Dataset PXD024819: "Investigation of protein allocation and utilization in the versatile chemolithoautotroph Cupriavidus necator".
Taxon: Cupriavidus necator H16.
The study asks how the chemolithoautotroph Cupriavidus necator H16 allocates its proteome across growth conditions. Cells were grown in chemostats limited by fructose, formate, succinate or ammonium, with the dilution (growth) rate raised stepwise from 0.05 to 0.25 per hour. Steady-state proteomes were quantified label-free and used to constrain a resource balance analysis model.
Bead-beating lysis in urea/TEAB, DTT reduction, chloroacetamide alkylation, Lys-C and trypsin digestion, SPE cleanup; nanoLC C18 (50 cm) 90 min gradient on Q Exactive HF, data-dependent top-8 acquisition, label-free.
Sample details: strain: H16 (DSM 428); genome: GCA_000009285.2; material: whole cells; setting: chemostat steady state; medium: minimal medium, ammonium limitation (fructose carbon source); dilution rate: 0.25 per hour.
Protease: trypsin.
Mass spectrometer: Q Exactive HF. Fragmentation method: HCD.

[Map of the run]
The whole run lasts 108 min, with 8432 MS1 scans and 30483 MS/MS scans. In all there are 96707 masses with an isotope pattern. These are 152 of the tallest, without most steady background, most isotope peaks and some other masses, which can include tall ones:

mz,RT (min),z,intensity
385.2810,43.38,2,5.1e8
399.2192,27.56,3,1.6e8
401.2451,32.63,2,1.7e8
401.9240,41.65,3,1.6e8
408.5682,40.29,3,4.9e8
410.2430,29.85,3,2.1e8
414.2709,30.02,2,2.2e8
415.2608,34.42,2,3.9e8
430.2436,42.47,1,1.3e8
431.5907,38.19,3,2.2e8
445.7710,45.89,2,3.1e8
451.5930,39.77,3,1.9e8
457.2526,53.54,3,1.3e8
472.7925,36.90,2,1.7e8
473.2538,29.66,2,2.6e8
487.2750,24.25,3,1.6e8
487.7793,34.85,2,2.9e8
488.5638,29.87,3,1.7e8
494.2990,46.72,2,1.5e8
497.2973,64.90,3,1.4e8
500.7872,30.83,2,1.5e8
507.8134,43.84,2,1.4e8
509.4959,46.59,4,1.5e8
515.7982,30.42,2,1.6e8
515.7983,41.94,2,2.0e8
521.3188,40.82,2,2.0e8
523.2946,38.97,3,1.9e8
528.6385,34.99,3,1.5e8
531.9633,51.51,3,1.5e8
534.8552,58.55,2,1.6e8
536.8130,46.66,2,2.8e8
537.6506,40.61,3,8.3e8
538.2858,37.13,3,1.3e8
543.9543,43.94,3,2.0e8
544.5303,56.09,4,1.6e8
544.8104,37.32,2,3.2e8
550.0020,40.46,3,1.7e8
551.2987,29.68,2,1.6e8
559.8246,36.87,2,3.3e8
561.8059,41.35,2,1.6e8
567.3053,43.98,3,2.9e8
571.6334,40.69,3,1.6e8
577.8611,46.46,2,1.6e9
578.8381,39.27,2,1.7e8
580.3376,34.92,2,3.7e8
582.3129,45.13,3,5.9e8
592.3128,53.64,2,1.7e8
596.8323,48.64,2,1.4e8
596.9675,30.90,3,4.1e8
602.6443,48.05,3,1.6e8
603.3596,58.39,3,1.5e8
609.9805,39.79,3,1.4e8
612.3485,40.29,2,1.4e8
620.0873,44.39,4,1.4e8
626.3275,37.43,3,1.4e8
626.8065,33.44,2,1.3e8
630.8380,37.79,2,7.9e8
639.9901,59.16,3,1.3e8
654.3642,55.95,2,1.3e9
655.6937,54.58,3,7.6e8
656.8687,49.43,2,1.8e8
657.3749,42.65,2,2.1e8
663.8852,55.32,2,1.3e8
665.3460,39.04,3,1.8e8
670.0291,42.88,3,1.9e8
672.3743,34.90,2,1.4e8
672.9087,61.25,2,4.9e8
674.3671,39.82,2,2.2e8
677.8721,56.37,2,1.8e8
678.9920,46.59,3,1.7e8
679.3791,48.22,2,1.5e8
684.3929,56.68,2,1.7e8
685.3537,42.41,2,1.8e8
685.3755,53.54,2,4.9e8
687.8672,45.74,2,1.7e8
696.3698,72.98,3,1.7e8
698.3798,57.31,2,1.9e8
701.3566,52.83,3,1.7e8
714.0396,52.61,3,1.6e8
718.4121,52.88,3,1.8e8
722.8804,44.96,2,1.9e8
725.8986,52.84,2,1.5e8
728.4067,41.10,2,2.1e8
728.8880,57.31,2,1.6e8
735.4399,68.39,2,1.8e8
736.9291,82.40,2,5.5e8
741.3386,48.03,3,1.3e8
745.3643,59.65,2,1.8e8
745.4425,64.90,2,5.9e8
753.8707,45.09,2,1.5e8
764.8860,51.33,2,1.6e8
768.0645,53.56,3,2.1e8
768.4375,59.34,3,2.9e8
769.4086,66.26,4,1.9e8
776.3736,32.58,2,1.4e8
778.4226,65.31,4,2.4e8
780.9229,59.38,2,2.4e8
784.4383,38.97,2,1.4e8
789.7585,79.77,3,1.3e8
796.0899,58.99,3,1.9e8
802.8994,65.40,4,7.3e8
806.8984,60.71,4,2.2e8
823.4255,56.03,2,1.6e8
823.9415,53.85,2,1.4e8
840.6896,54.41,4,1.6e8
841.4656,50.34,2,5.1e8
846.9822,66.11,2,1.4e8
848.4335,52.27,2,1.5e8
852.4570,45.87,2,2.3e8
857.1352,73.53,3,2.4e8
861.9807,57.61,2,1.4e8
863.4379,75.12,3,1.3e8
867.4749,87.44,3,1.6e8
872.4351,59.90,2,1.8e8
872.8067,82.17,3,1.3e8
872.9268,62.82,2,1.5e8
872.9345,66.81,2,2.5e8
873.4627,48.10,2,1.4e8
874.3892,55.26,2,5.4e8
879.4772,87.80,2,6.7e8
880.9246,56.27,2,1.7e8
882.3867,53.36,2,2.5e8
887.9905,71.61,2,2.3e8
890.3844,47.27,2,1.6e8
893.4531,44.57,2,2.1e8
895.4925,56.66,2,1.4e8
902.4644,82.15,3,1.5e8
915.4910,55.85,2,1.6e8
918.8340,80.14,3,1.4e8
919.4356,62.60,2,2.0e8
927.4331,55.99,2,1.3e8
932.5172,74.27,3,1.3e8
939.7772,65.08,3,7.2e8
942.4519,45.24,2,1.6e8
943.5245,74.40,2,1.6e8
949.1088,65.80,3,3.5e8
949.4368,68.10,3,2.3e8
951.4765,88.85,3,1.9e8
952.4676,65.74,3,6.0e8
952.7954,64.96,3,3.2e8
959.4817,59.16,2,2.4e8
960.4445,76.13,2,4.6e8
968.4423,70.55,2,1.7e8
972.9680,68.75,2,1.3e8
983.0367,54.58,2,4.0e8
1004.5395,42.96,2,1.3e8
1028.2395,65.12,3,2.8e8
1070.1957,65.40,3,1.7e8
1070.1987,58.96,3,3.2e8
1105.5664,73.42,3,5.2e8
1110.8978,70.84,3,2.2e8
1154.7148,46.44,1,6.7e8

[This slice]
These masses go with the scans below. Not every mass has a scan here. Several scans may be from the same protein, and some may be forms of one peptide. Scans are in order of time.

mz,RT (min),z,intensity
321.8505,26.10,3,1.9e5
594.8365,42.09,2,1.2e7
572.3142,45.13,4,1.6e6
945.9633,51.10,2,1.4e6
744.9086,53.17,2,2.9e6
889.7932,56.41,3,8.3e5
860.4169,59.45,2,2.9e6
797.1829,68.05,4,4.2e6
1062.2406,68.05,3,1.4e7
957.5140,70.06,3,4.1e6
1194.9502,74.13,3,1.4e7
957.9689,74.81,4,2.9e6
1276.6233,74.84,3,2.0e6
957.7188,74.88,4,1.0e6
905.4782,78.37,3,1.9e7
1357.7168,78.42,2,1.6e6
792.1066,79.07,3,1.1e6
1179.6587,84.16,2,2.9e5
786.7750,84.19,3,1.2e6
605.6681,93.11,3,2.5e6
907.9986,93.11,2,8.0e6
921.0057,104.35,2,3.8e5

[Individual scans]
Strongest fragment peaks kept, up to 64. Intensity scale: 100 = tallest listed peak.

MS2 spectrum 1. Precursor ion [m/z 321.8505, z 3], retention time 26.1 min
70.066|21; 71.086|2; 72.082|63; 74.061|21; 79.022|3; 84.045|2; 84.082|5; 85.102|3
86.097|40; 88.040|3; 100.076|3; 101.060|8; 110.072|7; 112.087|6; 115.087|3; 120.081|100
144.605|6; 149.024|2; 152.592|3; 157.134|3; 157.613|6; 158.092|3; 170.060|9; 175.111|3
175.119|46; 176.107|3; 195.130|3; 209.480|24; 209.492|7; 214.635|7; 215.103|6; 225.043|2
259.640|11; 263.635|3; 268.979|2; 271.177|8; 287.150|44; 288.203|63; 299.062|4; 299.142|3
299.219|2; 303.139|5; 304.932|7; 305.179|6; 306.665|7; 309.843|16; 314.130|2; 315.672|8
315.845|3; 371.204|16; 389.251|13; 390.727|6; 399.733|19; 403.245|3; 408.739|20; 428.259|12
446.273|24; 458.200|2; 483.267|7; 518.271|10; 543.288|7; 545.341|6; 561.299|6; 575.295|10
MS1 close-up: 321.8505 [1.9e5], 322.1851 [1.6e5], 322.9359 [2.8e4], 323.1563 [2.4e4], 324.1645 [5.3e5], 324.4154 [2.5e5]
Ion assignments:
y1	175.119
y2	288.203
y2++	144.605
y3	389.251
y3++	195.130
y4	446.273
y5	561.299
y7++	408.739
b2++	152.592
b3	403.245
b4	518.271
b4++	259.640
b5	575.295
y1-NH3	158.092
y2-NH3	271.177
y4-H2O	428.259
y4-H2O++	214.635
y5-H2O	543.288
y7-H2O++	399.733
b2-NH3	287.150
precursor-H2O+++	315.845
internal VD	215.103
internal RVD	371.204
V immonium	72.082
T immonium	74.061
L/I immonium	86.097
D immonium	88.040
R-NH3 immonium	112.087
F immonium	120.081
Rank 1: FRVDGTLR
Estimated probability: 0.99
Also possible: none close
From: Type II secretion system protein E (gspE, Q0K5W8)

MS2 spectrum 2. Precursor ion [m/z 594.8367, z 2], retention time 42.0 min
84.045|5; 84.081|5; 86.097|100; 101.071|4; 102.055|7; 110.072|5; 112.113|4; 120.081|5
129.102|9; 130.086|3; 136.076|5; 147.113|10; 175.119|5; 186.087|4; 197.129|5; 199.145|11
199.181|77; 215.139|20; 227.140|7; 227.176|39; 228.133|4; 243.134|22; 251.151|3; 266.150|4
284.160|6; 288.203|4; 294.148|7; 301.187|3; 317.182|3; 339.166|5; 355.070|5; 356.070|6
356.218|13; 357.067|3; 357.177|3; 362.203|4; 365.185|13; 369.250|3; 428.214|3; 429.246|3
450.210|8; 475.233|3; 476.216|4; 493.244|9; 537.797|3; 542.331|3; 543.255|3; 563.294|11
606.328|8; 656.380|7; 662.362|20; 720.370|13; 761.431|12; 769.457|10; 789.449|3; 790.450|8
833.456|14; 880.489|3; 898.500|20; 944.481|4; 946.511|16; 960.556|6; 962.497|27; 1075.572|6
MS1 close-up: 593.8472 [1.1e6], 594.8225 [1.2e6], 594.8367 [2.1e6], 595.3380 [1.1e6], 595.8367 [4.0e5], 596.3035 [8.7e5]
Ion assignments:
y1	147.113
y2	294.148
y3	365.185
y4	493.244
y5	606.328
y6	720.370
y7	833.456
y8	962.497
y9	1075.572
b2	227.176
b3	356.218
y1-H2O	129.102
y1-NH3	130.086
y3-CH4SO	301.187
y4-CH4SO	429.246
y4-H2O	475.233
y4-NH3	476.216
y5-CH4SO	542.331
y7-CH4SO	769.457
y8-CH4SO	898.500
y8-H2O	944.481
a2	199.181
internal LE-CO	215.139
internal LN	228.133
internal LE	243.134
internal ELN-H2O	339.166
internal ELN	357.177
E-H2O immonium	84.045
K-NH3 immonium	84.081
L/I immonium	86.097
Q immonium	101.071
E immonium	102.055
Rank 1: LLELNLQAM(ox)K
Estimated probability: 0.99
Also possible: none close
From: Phasin (PHA-granule associated protein) (phaP4, Q0JZM1)

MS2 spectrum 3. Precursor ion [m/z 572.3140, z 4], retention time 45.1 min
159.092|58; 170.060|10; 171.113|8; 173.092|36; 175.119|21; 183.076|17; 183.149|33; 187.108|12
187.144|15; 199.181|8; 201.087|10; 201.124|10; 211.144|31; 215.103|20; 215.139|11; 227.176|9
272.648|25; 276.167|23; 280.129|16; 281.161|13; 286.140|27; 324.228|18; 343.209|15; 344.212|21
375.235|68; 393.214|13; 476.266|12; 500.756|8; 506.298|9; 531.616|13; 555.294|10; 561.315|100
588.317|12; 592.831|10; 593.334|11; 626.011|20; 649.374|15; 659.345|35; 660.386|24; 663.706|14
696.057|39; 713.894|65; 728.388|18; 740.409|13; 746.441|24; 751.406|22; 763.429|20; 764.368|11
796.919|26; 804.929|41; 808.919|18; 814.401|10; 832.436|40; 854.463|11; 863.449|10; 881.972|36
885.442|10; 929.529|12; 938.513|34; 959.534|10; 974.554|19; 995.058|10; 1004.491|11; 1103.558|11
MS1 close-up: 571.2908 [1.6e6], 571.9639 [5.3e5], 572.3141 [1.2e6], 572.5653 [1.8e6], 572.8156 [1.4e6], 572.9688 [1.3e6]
Ion assignments:
y1	175.119
y2	276.167
y3	375.235
y4	561.315
y4++	281.161
y5	660.386
y12++	728.388
y13++	796.919
y13+++	531.616
y14++	832.436
y14+++	555.294
y15++	881.972
y15+++	588.317
y16++	938.513
y16+++	626.011
y17++	995.058
y17+++	663.706
y18+++	696.057
b2	201.087
b9	959.534
y4-NH3++	272.648
b2-H2O	183.076
b3-H2O	280.129
b4-H2O	393.214
b5-H2O	506.298
b14-H2O++	740.409
b15-H2O++	804.929
b16-H2O++	854.463
a2	173.092
internal VA	171.113
internal PL-CO	183.149
internal LL-CO	199.181
internal VT	201.124
internal PL	211.144
internal LL	227.176
internal DGL	286.140
internal PLL	324.228
W immonium	159.092
Rank 1: EAPLLVAHQRPDGLEVWVTR
Estimated probability: 0.99
Also possible: none close
From: Type II secretion system protein E (gspE, Q0K5W8)

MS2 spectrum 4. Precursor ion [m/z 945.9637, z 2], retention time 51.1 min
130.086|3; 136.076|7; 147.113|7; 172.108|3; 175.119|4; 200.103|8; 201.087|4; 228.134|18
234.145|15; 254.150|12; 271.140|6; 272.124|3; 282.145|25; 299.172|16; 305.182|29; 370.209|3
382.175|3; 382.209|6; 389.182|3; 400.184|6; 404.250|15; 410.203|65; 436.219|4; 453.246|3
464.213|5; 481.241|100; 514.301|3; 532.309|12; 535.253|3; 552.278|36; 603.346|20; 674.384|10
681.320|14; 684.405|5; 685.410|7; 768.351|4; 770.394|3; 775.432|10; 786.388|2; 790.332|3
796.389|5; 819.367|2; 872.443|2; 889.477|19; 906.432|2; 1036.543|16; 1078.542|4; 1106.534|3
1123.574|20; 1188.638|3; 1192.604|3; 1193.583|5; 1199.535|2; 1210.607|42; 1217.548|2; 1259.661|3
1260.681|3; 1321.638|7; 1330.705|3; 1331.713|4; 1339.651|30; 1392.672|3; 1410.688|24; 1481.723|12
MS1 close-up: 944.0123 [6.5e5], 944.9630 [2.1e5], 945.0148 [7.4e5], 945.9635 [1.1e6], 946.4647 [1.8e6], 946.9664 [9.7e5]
Ion assignments:
y1	147.113
y2	234.145
y3	305.182
y4	404.250
y5	532.309
y6	603.346
y7	674.384
y8	775.432
y9	889.477
y10	1036.543
y11	1123.574
y12	1210.607
y13	1339.651
y14	1410.688
y15	1481.723
b3	282.145
b4	410.203
b5	481.241
b6	552.278
b7	681.320
b8	768.351
b12	1217.548
y1-NH3	130.086
y5-H2O	514.301
y9-NH3	872.443
y12-H2O	1192.604
y12-NH3	1193.583
y13-H2O	1321.638
y14-H2O	1392.672
y16-H2O++	796.389
b5-NH3	464.213
b6-NH3	535.253
b12-H2O	1199.535
a3	254.150
a4	382.209
a5	453.246
internal QA-CO	172.108
internal QA	200.103
internal AE	201.087
internal VQ	228.134
internal QAA	271.140
internal AAE	272.124
internal AVQ	299.172
internal AVQA	370.209
internal QAAE	400.184
Rank 1: (pyro)-QAVQAAESSFNTAAQVASK
Estimated probability: 0.99
Also possible: none close
From: Phasin (PHA-granule associated protein) (phaP4, Q0JZM1)

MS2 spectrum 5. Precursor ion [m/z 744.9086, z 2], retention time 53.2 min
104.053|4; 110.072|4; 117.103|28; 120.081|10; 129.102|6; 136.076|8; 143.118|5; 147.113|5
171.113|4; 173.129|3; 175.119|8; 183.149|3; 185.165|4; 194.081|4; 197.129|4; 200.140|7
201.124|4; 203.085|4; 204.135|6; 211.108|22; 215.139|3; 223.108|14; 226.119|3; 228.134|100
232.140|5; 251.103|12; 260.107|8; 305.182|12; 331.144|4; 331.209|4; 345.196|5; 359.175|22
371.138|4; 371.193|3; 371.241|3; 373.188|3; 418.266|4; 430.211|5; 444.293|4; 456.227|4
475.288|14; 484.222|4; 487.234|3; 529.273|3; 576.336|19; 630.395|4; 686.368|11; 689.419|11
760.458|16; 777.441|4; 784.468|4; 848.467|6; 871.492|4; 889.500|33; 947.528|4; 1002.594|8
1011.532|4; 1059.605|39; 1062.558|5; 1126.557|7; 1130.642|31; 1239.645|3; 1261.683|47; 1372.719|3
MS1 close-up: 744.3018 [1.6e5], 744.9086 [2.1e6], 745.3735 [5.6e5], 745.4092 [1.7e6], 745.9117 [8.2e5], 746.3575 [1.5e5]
Ion assignments:
y1	147.113
y2	204.135
y3	305.182
y4	418.266
y5	475.288
y6	576.336
y7	689.419
y8	760.458
y9	889.500
y11	1059.605
y12	1130.642
y13	1261.683
b2	228.134
b3	359.175
b4	430.211
b5	487.234
y1-H2O	129.102
y9-H2O	871.492
y14-NH3	1372.719
y14-H2O++	686.368
b2-NH3	211.108
a2	200.140
internal GI-CO	143.118
internal GI	171.113
internal LT-H2O	197.129
internal MA	203.085
internal LT	215.139
internal QM	260.107
internal QMA	331.144
internal AGIE	371.193
internal MAGI	373.188
M immonium	104.053
Rank 1: VQMAGIEALTGLTGK
Estimated probability: 0.99
Also possible: none close
From: Phasin (PHA-granule associated protein) (phaP4, Q0JZM1)

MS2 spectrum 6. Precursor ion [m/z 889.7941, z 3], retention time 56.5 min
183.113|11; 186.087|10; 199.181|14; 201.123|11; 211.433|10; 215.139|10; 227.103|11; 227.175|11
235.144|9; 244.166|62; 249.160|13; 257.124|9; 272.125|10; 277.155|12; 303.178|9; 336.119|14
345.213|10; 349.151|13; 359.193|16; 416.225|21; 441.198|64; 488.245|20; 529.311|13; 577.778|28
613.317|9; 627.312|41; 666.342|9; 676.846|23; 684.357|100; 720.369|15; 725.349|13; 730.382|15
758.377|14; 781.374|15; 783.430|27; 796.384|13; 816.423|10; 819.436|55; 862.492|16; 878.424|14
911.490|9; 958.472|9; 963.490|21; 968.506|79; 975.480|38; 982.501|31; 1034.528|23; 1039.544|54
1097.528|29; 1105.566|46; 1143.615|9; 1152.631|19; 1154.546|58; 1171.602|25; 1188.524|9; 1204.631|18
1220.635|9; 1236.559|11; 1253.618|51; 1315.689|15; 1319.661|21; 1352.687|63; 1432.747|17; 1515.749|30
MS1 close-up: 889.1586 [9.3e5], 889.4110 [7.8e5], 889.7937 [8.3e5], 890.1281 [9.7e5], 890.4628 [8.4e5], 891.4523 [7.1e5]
Ion assignments:
y2	244.166
y3	359.193
y6	684.357
y7	783.430
y8	911.490
y9	968.506
y10	1039.544
y11	1152.631
y12	1315.689
b6	720.369
b7	819.436
b8	982.501
b9	1097.528
b10	1154.546
b10++	577.778
b11	1253.618
b11++	627.312
b12	1352.687
b12++	676.846
b13	1515.749
b13++	758.377
b20++	1105.566
y6-H2O	666.342
internal LS-H2O	183.113
internal GQ	186.087
internal LS	201.123
internal PE	227.103
internal YL-CO	249.160
internal AGQ	257.124
internal N(deam)GV	272.125
internal YL	277.155
internal YN(deam)G	336.119
internal PEVD	441.198
Rank 1: RLSEYAVYN(deam)GVVYLAGQVPEVDPK
Estimated probability: 0.99
Also possible: none close
From: Putative translation initiation inhibitor,yjgFfamily (tdcF, Q0KBZ5)

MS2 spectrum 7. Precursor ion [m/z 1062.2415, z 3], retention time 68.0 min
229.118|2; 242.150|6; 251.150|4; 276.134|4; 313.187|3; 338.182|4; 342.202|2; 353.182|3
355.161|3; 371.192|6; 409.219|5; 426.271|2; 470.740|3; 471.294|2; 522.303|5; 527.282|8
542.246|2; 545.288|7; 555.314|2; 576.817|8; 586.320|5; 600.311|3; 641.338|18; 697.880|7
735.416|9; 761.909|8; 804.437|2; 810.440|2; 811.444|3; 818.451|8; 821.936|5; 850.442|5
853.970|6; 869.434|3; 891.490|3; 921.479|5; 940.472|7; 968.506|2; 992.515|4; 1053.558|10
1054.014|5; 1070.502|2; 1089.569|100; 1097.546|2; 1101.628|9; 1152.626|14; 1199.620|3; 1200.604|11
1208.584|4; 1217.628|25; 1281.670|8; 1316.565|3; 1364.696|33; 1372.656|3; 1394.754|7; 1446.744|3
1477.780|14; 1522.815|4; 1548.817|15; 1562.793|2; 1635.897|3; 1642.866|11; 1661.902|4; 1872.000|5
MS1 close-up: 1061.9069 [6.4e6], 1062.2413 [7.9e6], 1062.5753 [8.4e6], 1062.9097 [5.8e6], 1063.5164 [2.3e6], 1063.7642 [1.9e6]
Ion assignments:
y2	338.182
y3	409.219
y4	522.303
y6	735.416
y7	850.442
y8	921.479
y9	992.515
y10	1089.569
y10++	545.288
y11	1217.628
y12	1364.696
y13	1477.780
y14	1548.817
y15	1661.902
b5	471.294
b6	586.320
b9	940.472
b9++	470.740
b10	1053.558
b10++	527.282
b11	1152.626
b11++	576.817
b12	1281.670
b12++	641.338
b13	1394.754
b13++	697.880
b14	1522.815
b14++	761.909
b15	1635.897
b15++	818.451
b16++	853.970
y11-H2O	1199.620
y11-NH3	1200.604
y11-H2O++	600.311
internal VE	229.118
internal LQ	242.150
internal FQ	276.134
internal QIA	313.187
internal ELV	342.202
internal QEL-H2O	353.182
internal PQE	355.161
internal QEL	371.192
internal LQIA	426.271
Rank 1: ALSAKDPQELVELQIALFQPAADNVLAYR as its M+1 isotope
Estimated probability: 0.99
Also possible: none close
From: Phasin (PHA-granule associated protein) (phaP4, Q0JZM1)

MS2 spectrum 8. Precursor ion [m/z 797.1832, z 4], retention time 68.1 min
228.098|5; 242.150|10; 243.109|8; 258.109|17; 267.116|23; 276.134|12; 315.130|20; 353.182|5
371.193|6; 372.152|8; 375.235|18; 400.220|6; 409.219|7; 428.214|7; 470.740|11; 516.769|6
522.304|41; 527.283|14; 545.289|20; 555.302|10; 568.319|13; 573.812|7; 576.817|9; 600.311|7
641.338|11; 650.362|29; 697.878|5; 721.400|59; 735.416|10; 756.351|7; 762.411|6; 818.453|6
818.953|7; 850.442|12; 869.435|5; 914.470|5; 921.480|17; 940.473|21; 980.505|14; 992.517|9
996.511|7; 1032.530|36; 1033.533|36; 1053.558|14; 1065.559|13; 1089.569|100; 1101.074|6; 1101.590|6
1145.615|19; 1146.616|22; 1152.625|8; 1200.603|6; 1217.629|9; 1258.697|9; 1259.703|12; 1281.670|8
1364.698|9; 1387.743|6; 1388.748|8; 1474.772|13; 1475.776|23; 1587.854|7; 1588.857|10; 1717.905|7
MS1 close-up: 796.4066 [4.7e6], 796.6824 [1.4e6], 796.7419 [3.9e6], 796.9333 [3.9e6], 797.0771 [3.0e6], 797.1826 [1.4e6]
Ion assignments:
y3	409.219
y4	522.304
y6	735.416
y7	850.442
y8	921.480
y9	992.517
y10	1089.569
y10++	545.289
y11	1217.629
y12	1364.698
b9	940.473
b9++	470.740
b10	1053.558
b10++	527.283
b11	1152.625
b11++	576.817
b12	1281.670
b12++	641.338
b13++	697.878
b15++	818.453
y11-NH3	1200.603
y11-H2O++	600.311
internal LQ	242.150
internal QE	258.109
internal FQ	276.134
internal QEL-H2O	353.182
internal QEL	371.193
internal AADN	372.152
b15++ M+1	818.953
Rank 1: ALSAKDPQELVELQIALFQPAADNVLAYR as its M+2 isotope
Estimated probability: 0.99
Also possible: none close
From: Phasin (PHA-granule associated protein) (phaP4, Q0JZM1)

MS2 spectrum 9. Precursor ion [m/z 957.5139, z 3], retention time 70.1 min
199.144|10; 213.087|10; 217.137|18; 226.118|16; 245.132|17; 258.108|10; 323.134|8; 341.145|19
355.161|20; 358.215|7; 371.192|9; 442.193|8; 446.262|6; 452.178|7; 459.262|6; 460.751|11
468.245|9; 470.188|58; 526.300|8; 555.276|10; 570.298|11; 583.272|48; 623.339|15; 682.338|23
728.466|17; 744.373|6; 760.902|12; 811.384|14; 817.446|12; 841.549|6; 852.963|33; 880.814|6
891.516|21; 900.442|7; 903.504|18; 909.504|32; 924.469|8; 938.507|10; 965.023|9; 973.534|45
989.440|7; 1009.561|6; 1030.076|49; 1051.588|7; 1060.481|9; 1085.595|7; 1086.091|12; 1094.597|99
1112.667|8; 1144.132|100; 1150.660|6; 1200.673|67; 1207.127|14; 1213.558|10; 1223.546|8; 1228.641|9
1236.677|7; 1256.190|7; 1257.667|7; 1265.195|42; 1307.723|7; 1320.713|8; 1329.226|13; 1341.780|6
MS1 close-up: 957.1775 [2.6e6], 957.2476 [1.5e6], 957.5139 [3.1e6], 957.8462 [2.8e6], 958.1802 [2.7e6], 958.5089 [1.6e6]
Ion assignments:
y7	891.516
y7++	446.262
y11++	623.339
y13++	760.902
y14++	817.446
y15++	852.963
y16++	909.504
y17++	973.534
y18++	1030.076
y19++	1094.597
y20++	1144.132
y21++	1200.673
y22++	1265.195
y23++	1329.226
b2	213.087
b3	341.145
b4	470.188
b5	583.272
b6	682.338
b7	811.384
b8	924.469
y11-NH3	1228.641
y17-NH3++	965.023
y19-H2O++	1085.595
y19-NH3++	1086.091
y22-H2O++	1256.190
y23-NH3++	1320.713
b3-H2O	323.134
b4-H2O	452.178
a4	442.193
a5	555.276
internal PQ	226.118
internal QE	258.108
internal PQE	355.161
internal QEL	371.192
internal PQEL	468.245
Rank 1: DPQELVELQIALFQPAADNVLAYRR as its M+1 isotope
Estimated probability: 0.99
Also possible: none close
From: Phasin (PHA-granule associated protein) (phaP4, Q0JZM1)

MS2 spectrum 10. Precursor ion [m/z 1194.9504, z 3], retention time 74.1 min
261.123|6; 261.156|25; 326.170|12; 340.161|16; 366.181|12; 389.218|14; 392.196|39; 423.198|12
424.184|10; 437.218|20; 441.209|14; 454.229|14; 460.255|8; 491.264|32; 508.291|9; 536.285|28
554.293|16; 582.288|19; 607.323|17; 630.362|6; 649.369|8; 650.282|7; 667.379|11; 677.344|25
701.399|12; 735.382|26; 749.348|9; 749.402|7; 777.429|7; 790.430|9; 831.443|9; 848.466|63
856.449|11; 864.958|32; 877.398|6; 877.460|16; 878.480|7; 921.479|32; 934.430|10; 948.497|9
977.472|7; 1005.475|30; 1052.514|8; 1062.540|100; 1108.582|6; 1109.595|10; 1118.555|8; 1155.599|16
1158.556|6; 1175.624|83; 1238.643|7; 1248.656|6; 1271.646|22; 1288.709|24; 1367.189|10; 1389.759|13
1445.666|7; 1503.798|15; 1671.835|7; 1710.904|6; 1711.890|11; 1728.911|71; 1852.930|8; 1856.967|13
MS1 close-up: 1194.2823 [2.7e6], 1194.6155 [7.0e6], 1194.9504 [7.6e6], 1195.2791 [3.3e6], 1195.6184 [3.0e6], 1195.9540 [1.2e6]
Ion assignments: none made
Rank 1: unidentified

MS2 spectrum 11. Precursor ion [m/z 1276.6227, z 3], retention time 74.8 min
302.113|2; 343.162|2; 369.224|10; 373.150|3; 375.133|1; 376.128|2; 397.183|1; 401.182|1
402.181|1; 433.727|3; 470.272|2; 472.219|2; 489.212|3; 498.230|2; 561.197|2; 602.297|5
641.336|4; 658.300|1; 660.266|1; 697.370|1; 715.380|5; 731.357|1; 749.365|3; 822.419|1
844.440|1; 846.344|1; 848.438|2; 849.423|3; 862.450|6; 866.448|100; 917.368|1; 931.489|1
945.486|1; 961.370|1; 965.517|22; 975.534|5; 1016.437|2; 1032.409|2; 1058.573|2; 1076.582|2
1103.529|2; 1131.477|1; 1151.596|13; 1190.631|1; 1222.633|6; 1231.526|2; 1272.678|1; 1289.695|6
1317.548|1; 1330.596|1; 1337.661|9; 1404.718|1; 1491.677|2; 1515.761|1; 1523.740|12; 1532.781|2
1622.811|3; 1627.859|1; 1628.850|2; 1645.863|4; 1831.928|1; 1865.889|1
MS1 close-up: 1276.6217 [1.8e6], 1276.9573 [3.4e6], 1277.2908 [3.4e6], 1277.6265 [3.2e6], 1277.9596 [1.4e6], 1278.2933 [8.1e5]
Ion assignments:
y3	369.224
y4	470.272
y6	641.336
y8	866.448
y8++	433.727
y9	965.517
y10	1151.596
y11	1222.633
y12	1337.661
y13	1523.740
y14	1622.811
y16	1865.889
b5	602.297
b6	715.380
b7	862.450
b8	975.534
b9	1076.582
b10	1190.631
b11	1289.695
b12	1404.718
b13	1532.781
b14	1645.863
b16	1831.928
y8-H2O	848.438
y8-NH3	849.423
b6-H2O	697.370
b7-H2O	844.440
b9-H2O	1058.573
b13-NH3	1515.761
b14-H2O	1627.859
internal WD	302.113
internal VDQ	343.162
internal WDA	373.150
internal EMN	375.133
internal SC(cam)Q	376.128
internal PQGN	397.183
internal VWD	401.182
internal C(cam)QI	402.181
internal VWDA	472.219
internal LSC(cam)Q	489.212
internal PQGNT	498.230
Rank 1: ILSC(cam)QIFLTNVDQIGEMNEVWDAWVPQGNTPPR
Estimated probability: 0.99
Also possible: none close
From: Putative translation initiation inhibitor,yjgFfamily (tdcF, Q0KBZ5)

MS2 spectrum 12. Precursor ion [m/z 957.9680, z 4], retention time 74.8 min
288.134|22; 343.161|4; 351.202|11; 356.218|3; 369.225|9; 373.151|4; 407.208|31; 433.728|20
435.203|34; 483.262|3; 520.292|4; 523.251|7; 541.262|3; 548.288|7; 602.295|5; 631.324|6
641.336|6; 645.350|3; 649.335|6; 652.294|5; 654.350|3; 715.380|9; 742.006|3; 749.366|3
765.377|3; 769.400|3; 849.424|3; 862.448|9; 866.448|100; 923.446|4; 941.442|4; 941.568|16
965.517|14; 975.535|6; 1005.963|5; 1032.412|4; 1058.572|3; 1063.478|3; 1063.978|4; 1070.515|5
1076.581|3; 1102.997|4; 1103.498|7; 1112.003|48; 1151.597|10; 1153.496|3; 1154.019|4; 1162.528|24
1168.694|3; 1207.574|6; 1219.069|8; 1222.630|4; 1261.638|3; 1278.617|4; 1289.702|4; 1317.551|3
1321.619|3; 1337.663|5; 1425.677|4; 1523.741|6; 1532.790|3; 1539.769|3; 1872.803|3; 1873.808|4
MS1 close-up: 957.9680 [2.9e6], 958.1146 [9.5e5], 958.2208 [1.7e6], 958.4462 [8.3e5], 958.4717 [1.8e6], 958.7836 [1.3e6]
Ion assignments:
y3	369.225
y6	641.336
y7	769.400
y8	866.448
y8++	433.728
y9	965.517
y9++	483.262
y10	1151.597
y11	1222.630
y12	1337.663
y13	1523.741
b5	602.295
b6	715.380
b7	862.448
b8	975.535
b9	1076.581
b11	1289.702
b13	1532.790
y8-NH3	849.424
b9-H2O	1058.572
internal VDQ	343.161
internal WDA	373.151
Rank 1: ILSC(cam)QIFLTNVDQIGEMNEVWDAWVPQGNTPPR as its M+1 isotope
Estimated probability: 0.90
Also possible: ILSC(cam)QIFLTNVDQIGEMN(deam)EVWDAWVPQGNTPPR - 0.05
From: Putative translation initiation inhibitor,yjgFfamily (tdcF, Q0KBZ5)

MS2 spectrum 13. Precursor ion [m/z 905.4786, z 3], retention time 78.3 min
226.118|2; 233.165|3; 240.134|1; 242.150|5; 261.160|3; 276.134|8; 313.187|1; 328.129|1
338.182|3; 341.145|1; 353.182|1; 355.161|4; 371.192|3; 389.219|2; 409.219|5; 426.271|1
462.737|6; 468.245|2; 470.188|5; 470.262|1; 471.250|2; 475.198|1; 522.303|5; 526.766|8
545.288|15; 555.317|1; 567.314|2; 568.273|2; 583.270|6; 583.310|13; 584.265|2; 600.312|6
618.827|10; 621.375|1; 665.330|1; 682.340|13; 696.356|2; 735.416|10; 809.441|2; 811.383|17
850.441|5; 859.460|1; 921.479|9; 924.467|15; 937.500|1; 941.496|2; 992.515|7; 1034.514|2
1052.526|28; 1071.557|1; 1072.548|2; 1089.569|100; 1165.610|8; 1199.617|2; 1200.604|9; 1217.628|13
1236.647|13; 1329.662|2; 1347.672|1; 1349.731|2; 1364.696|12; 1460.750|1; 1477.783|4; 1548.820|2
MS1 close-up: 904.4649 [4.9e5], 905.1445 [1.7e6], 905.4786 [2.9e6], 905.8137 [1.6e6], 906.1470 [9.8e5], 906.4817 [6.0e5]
Ion assignments:
y2	338.182
y3	409.219
y4	522.303
y5	621.375
y6	735.416
y7	850.441
y8	921.479
y9	992.515
y10	1089.569
y10++	545.288
y11	1217.628
y12	1364.696
y13	1477.783
y14	1548.820
b3	341.145
b4	470.188
b5	583.270
b6	682.340
b7	811.383
b8	924.467
b9	1052.526
b10	1165.610
b11	1236.647
b12	1349.731
y10-H2O	1071.557
y10-NH3	1072.548
y11-H2O	1199.617
y11-NH3	1200.604
y11-H2O++	600.312
y12-NH3	1347.672
y13-NH3	1460.750
b9-H2O	1034.514
internal PQ	226.118
internal LF-CO	233.165
internal PAA	240.134
internal LQ	242.150
internal LF	261.160
internal FQ	276.134
internal QIA	313.187
internal QEL-H2O	353.182
internal PQE	355.161
internal QEL	371.192
internal LFQ	389.219
internal LQIA	426.271
internal PQEL	468.245
internal QELV	470.262
internal PQELV	567.314
internal PAADNV	568.273
internal PQELVE	696.356
Rank 1: DPQELVELQIALFQPAADNVLAYR as its M+1 isotope
Estimated probability: 0.95
Also possible: none close
From: Phasin (PHA-granule associated protein) (phaP4, Q0JZM1)

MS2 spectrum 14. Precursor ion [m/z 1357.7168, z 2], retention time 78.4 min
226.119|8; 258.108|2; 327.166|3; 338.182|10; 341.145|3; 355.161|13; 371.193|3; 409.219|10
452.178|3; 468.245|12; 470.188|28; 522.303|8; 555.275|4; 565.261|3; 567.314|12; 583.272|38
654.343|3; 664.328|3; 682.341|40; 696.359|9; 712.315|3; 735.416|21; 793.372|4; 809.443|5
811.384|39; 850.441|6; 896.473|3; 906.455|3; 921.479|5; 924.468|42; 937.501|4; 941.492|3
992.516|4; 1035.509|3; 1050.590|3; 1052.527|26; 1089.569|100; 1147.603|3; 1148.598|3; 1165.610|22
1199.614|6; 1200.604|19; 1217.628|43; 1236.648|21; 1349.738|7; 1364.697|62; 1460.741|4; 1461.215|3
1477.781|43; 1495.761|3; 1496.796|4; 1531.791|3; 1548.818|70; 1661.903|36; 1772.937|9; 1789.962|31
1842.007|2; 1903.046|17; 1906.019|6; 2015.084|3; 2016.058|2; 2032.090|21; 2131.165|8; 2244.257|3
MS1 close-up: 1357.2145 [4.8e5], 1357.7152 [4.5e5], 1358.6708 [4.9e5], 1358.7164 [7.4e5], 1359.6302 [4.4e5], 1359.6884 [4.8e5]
Ion assignments:
y2	338.182
y3	409.219
y4	522.303
y6	735.416
y7	850.441
y8	921.479
y9	992.516
y10	1089.569
y11	1217.628
y12	1364.697
y13	1477.781
y14	1548.818
y15	1661.903
y16	1789.962
y17	1903.046
y18	2032.090
y19	2131.165
y20	2244.257
b3	341.145
b4	470.188
b5	583.272
b6	682.341
b7	811.384
b8	924.468
b9	1052.527
b10	1165.610
b11	1236.648
b12	1349.738
b13	1496.796
y11-H2O	1199.614
y11-NH3	1200.604
y13-NH3	1460.741
y14-NH3	1531.791
y16-NH3	1772.937
b4-H2O	452.178
b5-H2O	565.261
b6-H2O	664.328
b7-H2O	793.372
b8-H2O	906.455
b9-NH3	1035.509
b10-H2O	1147.603
a5	555.275
a6	654.343
a8	896.473
internal PQ	226.119
internal QE	258.108
internal PQE	355.161
internal QEL	371.193
internal PQEL	468.245
internal PQELV	567.314
internal PQELVE	696.359
b10-H2O M+1	1148.598
Rank 1: DPQELVELQIALFQPAADNVLAYR as its M+1 isotope
Estimated probability: 0.99
Also possible: none close
From: Phasin (PHA-granule associated protein) (phaP4, Q0JZM1)

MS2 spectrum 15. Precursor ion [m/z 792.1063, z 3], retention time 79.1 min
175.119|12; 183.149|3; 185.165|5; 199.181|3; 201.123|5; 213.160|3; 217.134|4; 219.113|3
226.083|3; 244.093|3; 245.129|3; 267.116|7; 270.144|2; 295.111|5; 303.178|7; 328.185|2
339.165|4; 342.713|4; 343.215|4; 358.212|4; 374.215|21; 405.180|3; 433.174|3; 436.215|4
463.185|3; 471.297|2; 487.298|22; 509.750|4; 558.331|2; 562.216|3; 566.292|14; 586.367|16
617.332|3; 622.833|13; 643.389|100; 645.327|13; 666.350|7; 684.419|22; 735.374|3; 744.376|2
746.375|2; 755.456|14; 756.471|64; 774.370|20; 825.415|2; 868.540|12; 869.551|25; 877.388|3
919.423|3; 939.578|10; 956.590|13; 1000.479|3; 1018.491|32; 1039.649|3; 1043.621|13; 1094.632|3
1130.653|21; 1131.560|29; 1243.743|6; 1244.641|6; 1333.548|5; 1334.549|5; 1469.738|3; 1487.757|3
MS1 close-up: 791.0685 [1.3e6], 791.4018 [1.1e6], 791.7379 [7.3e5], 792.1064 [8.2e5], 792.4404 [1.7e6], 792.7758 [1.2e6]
Ion assignments:
y1	175.119
y2	303.178
y3	374.215
y4	487.298
y5	586.367
y6	643.389
y7	756.471
y8	869.551
y9	956.590
y10	1043.621
y11	1130.653
y12	1243.743
b2	213.160
b3	328.185
b6	645.327
b7	774.370
b9	1018.491
b9-H2O	1000.479
b14-H2O	1487.757
a2	185.165
a6	617.332
a7	746.375
internal LS	201.123
internal PF-CO	217.134
internal PF	245.129
internal PFL	358.212
internal DM(ox)GI	433.174
internal PFLL	471.297
internal PFLLS	558.331
Rank 1: LVDM(ox)GIEPFLLSSSLLGVLAQR
Estimated probability: 0.99
Also possible: none close
From: Type II secretion system protein E (gspE, Q0K5W8)

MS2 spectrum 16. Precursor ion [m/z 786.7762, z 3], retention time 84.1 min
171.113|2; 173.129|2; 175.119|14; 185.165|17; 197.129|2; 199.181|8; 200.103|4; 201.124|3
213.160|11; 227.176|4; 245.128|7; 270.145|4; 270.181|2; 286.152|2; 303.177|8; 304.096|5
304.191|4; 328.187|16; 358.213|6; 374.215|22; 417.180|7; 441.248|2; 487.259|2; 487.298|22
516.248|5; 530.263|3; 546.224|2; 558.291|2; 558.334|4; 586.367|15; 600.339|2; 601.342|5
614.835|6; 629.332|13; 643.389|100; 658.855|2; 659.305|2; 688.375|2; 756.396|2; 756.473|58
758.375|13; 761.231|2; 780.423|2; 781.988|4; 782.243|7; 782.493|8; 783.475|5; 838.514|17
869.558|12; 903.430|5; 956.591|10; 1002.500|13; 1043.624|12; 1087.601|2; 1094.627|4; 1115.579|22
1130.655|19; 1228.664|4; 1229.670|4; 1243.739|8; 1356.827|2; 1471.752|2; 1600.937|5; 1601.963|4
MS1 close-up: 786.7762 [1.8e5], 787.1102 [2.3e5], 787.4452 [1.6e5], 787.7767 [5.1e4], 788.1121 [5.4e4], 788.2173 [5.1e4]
Compared with scan 15, this peptide measures about 15.99 Da lighter. Shared peaks include that scan's y5, y6, y7, y8, y9, y10, y11 and y12. Moved by the same mass: that scan's b6 to 629.332, b7 to 758.375, b9 to 1002.500.
Ion assignments:
y1	175.119
y2	303.177
y3	374.215
y4	487.298
y5	586.367
y6	643.389
y7	756.473
y8	869.558
y9	956.591
y10	1043.624
y11	1130.655
y12	1243.739
y13	1356.827
y15	1600.937
b2	213.160
b3	328.187
b5	516.248
b6	629.332
b7	758.375
b9	1002.500
b10	1115.579
b11	1228.664
y2-NH3	286.152
b14-H2O	1471.752
a2	185.165
a6	601.342
internal GI	171.113
internal LS-CO	173.129
internal LL-CO	199.181
internal AQ	200.103
internal LS	201.124
internal LL	227.176
internal PF	245.128
internal LGV	270.181
internal DMG	304.096
internal PFL	358.213
internal DMGI	417.180
internal IEPF	487.259
b11 M+1	1229.670
Rank 1: LVDMGIEPFLLSSSLLGVLAQR
Estimated probability: 0.99
Also possible: none close
From: Type II secretion system protein E (gspE, Q0K5W8)

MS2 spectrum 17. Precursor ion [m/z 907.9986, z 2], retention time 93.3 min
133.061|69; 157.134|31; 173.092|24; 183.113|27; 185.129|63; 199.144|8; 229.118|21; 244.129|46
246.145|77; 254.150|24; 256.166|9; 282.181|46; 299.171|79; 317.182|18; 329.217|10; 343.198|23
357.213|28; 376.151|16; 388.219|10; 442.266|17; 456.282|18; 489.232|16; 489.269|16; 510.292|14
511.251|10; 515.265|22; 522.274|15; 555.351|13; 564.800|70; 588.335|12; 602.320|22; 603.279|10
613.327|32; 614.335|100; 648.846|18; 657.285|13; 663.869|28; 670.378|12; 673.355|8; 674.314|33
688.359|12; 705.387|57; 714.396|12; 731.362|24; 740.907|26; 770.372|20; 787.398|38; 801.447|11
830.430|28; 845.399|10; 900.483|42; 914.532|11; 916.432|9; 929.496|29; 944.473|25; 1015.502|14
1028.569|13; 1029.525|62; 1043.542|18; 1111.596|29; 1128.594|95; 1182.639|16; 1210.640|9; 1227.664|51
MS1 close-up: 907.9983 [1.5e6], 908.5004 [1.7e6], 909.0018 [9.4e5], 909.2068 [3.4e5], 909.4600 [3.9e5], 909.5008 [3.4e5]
Ion assignments:
y1	133.061
y2	246.145
y3	317.182
y4	388.219
y5	489.269
y6	588.335
b2	185.129
b3	299.171
b5	511.251
b6	674.314
b7	787.398
b8	900.483
b9	1029.525
b10	1128.594
b11	1227.664
y2-NH3	229.118
y7-NH3	670.378
b6-NH3	657.285
b7-NH3	770.372
b11-NH3	1210.640
a2	157.134
internal TA	173.092
internal VV	199.144
internal TAA	244.129
internal AAL	256.166
internal VTAA	343.198
internal TAAL	357.213
internal PDY	376.151
internal PDYL	489.232
internal PDYLI	602.320
internal PDYLIE	731.362
Rank 1: LANPDYLIEVVVTAALN
Estimated probability: 0.99
Also possible: none close
From: Putative translation initiation inhibitor,yjgFfamily (tdcF, Q0KBZ5)

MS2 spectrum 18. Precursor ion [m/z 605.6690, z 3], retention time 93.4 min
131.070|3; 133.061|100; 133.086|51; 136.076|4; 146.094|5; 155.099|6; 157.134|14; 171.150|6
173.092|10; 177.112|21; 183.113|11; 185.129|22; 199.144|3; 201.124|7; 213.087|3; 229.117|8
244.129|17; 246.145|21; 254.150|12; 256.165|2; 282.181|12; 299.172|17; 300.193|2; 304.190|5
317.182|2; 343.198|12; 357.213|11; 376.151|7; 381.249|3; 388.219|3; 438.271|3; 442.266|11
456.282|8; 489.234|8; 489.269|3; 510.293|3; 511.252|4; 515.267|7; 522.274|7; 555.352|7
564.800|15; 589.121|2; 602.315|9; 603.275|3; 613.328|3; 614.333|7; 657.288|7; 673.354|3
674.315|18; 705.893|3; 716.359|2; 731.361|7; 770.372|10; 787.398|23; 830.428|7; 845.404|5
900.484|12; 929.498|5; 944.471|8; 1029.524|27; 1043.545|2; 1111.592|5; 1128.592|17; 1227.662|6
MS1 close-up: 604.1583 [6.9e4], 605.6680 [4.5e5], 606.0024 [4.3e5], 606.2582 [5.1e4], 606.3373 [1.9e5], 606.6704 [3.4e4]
Same neutral mass as scan 17, at another charge and at about the same time. Shared peaks include that scan's b9, b10, b11, y1, y2, y3, y4 and y5.
Ion assignments:
y1	133.061
y2	246.145
y3	317.182
y4	388.219
y5	489.269
b2	185.129
b3	299.172
b5	511.252
b6	674.315
b7	787.398
b8	900.484
b9	1029.524
b10	1128.592
b11	1227.662
y2-NH3	229.117
b6-NH3	657.288
b7-NH3	770.372
a2	157.134
internal VV-CO	171.150
internal TA	173.092
internal VT-H2O	183.113
internal VV	199.144
internal VT	201.124
internal PD	213.087
internal TAA	244.129
internal AAL	256.165
internal VVT-H2O	282.181
internal VVT	300.193
internal VTAA	343.198
internal TAAL	357.213
internal PDY	376.151
internal PDYL	489.234
internal PDYLI	602.315
internal PDYLIE	731.361
Y immonium	136.076
Rank 1: LANPDYLIEVVVTAALN
Estimated probability: 0.99
Also possible: none close
From: Putative translation initiation inhibitor,yjgFfamily (tdcF, Q0KBZ5)

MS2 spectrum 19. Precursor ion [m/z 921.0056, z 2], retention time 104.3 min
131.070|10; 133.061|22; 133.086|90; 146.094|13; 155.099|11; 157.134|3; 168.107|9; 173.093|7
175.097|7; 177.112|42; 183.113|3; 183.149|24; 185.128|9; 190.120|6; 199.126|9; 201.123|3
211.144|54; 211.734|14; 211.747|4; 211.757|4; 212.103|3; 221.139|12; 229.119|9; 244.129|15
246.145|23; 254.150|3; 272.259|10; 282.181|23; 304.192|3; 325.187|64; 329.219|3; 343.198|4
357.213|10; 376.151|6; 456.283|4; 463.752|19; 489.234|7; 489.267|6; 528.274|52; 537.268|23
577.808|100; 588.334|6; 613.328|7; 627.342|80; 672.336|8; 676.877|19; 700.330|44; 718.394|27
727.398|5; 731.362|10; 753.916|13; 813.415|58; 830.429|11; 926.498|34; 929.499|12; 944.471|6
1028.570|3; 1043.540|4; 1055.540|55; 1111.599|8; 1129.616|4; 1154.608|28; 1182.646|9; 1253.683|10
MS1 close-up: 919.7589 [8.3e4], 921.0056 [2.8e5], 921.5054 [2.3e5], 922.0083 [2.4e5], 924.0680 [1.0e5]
Compared with scan 18, this peptide measures about 26.01 Da heavier. Shared peaks include that scan's y1, y2 and y5. Moved by the same mass: scan 18's b2 to 211.144, b3 to 325.187, b5 to 537.268, b6 to 700.330, b7 to 813.415.
Ion assignments:
y1	133.061
y2	246.145
y5	489.267
y6	588.334
b2	211.144
b3	325.187
b5	537.268
b6	700.330
b7	813.415
b8	926.498
b9	1055.540
b10	1154.608
b11	1253.683
y2-NH3	229.119
a2	183.149
a6	672.336
internal TAA	244.129
internal VTAA	343.198
internal TAAL	357.213
internal PDY	376.151
internal PDYL	489.234
internal PDYLIE	731.362
Rank 1: (+26)-LANPDYLIEVVVTAALN
Estimated probability: 0.90
Also possible: none close
From: Putative translation initiation inhibitor,yjgFfamily (tdcF, Q0KBZ5)

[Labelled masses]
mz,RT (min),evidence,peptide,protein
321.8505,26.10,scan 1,FRVDGTLR,gspE
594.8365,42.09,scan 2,LLELNLQAM(ox)K,phaP4
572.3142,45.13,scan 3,EAPLLVAHQRPDGLEVWVTR,gspE
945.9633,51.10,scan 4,(pyro)-QAVQAAESSFNTAAQVASK,phaP4
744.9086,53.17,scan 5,VQMAGIEALTGLTGK,phaP4
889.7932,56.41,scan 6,RLSEYAVYN(deam)GVVYLAGQVPEVDPK,tdcF
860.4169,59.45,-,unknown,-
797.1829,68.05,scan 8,ALSAKDPQELVELQIALFQPAADNVLAYR as its M+2 isotope,phaP4
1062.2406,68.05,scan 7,ALSAKDPQELVELQIALFQPAADNVLAYR as its M+1 isotope,phaP4
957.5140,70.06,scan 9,DPQELVELQIALFQPAADNVLAYRR as its M+1 isotope,phaP4
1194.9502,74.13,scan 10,unknown,-
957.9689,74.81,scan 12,ILSC(cam)QIFLTNVDQIGEMNEVWDAWVPQGNTPPR as its M+1 isotope,tdcF
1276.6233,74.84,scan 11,ILSC(cam)QIFLTNVDQIGEMNEVWDAWVPQGNTPPR,tdcF
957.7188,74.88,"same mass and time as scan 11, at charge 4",ILSC(cam)QIFLTNVDQIGEMNEVWDAWVPQGNTPPR,tdcF
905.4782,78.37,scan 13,DPQELVELQIALFQPAADNVLAYR as its M+1 isotope,phaP4
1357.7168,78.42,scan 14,DPQELVELQIALFQPAADNVLAYR as its M+1 isotope,phaP4
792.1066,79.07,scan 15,LVDM(ox)GIEPFLLSSSLLGVLAQR,gspE
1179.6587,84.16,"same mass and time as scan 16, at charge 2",LVDMGIEPFLLSSSLLGVLAQR,gspE
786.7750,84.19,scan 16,LVDMGIEPFLLSSSLLGVLAQR,gspE
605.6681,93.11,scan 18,LANPDYLIEVVVTAALN,tdcF
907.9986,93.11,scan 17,LANPDYLIEVVVTAALN,tdcF
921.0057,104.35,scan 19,(+26)-LANPDYLIEVVVTAALN,tdcF

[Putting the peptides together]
- Scans 1, 3, 15 and 16: 3 peptides of Type II secretion system protein E (gspE, Q0K5W8). These scans cover residues 38-57, 167-174 and 382-403 of its 517 residues.
- Scans 2, 4, 5, 7, 8, 9, 13 and 14: 6 peptides of Phasin (PHA-granule associated protein) (phaP4, Q0JZM1). These scans cover residues 12-26, 34-43, 56-85 and 156-174 of its 189 residues.
- Scans 6, 11, 12, 17, 18 and 19: 3 peptides of Putative translation initiation inhibitor,yjgFfamily (tdcF, Q0KBZ5). These scans cover residues 29-52, 80-112 and 119-135 of its 135 residues.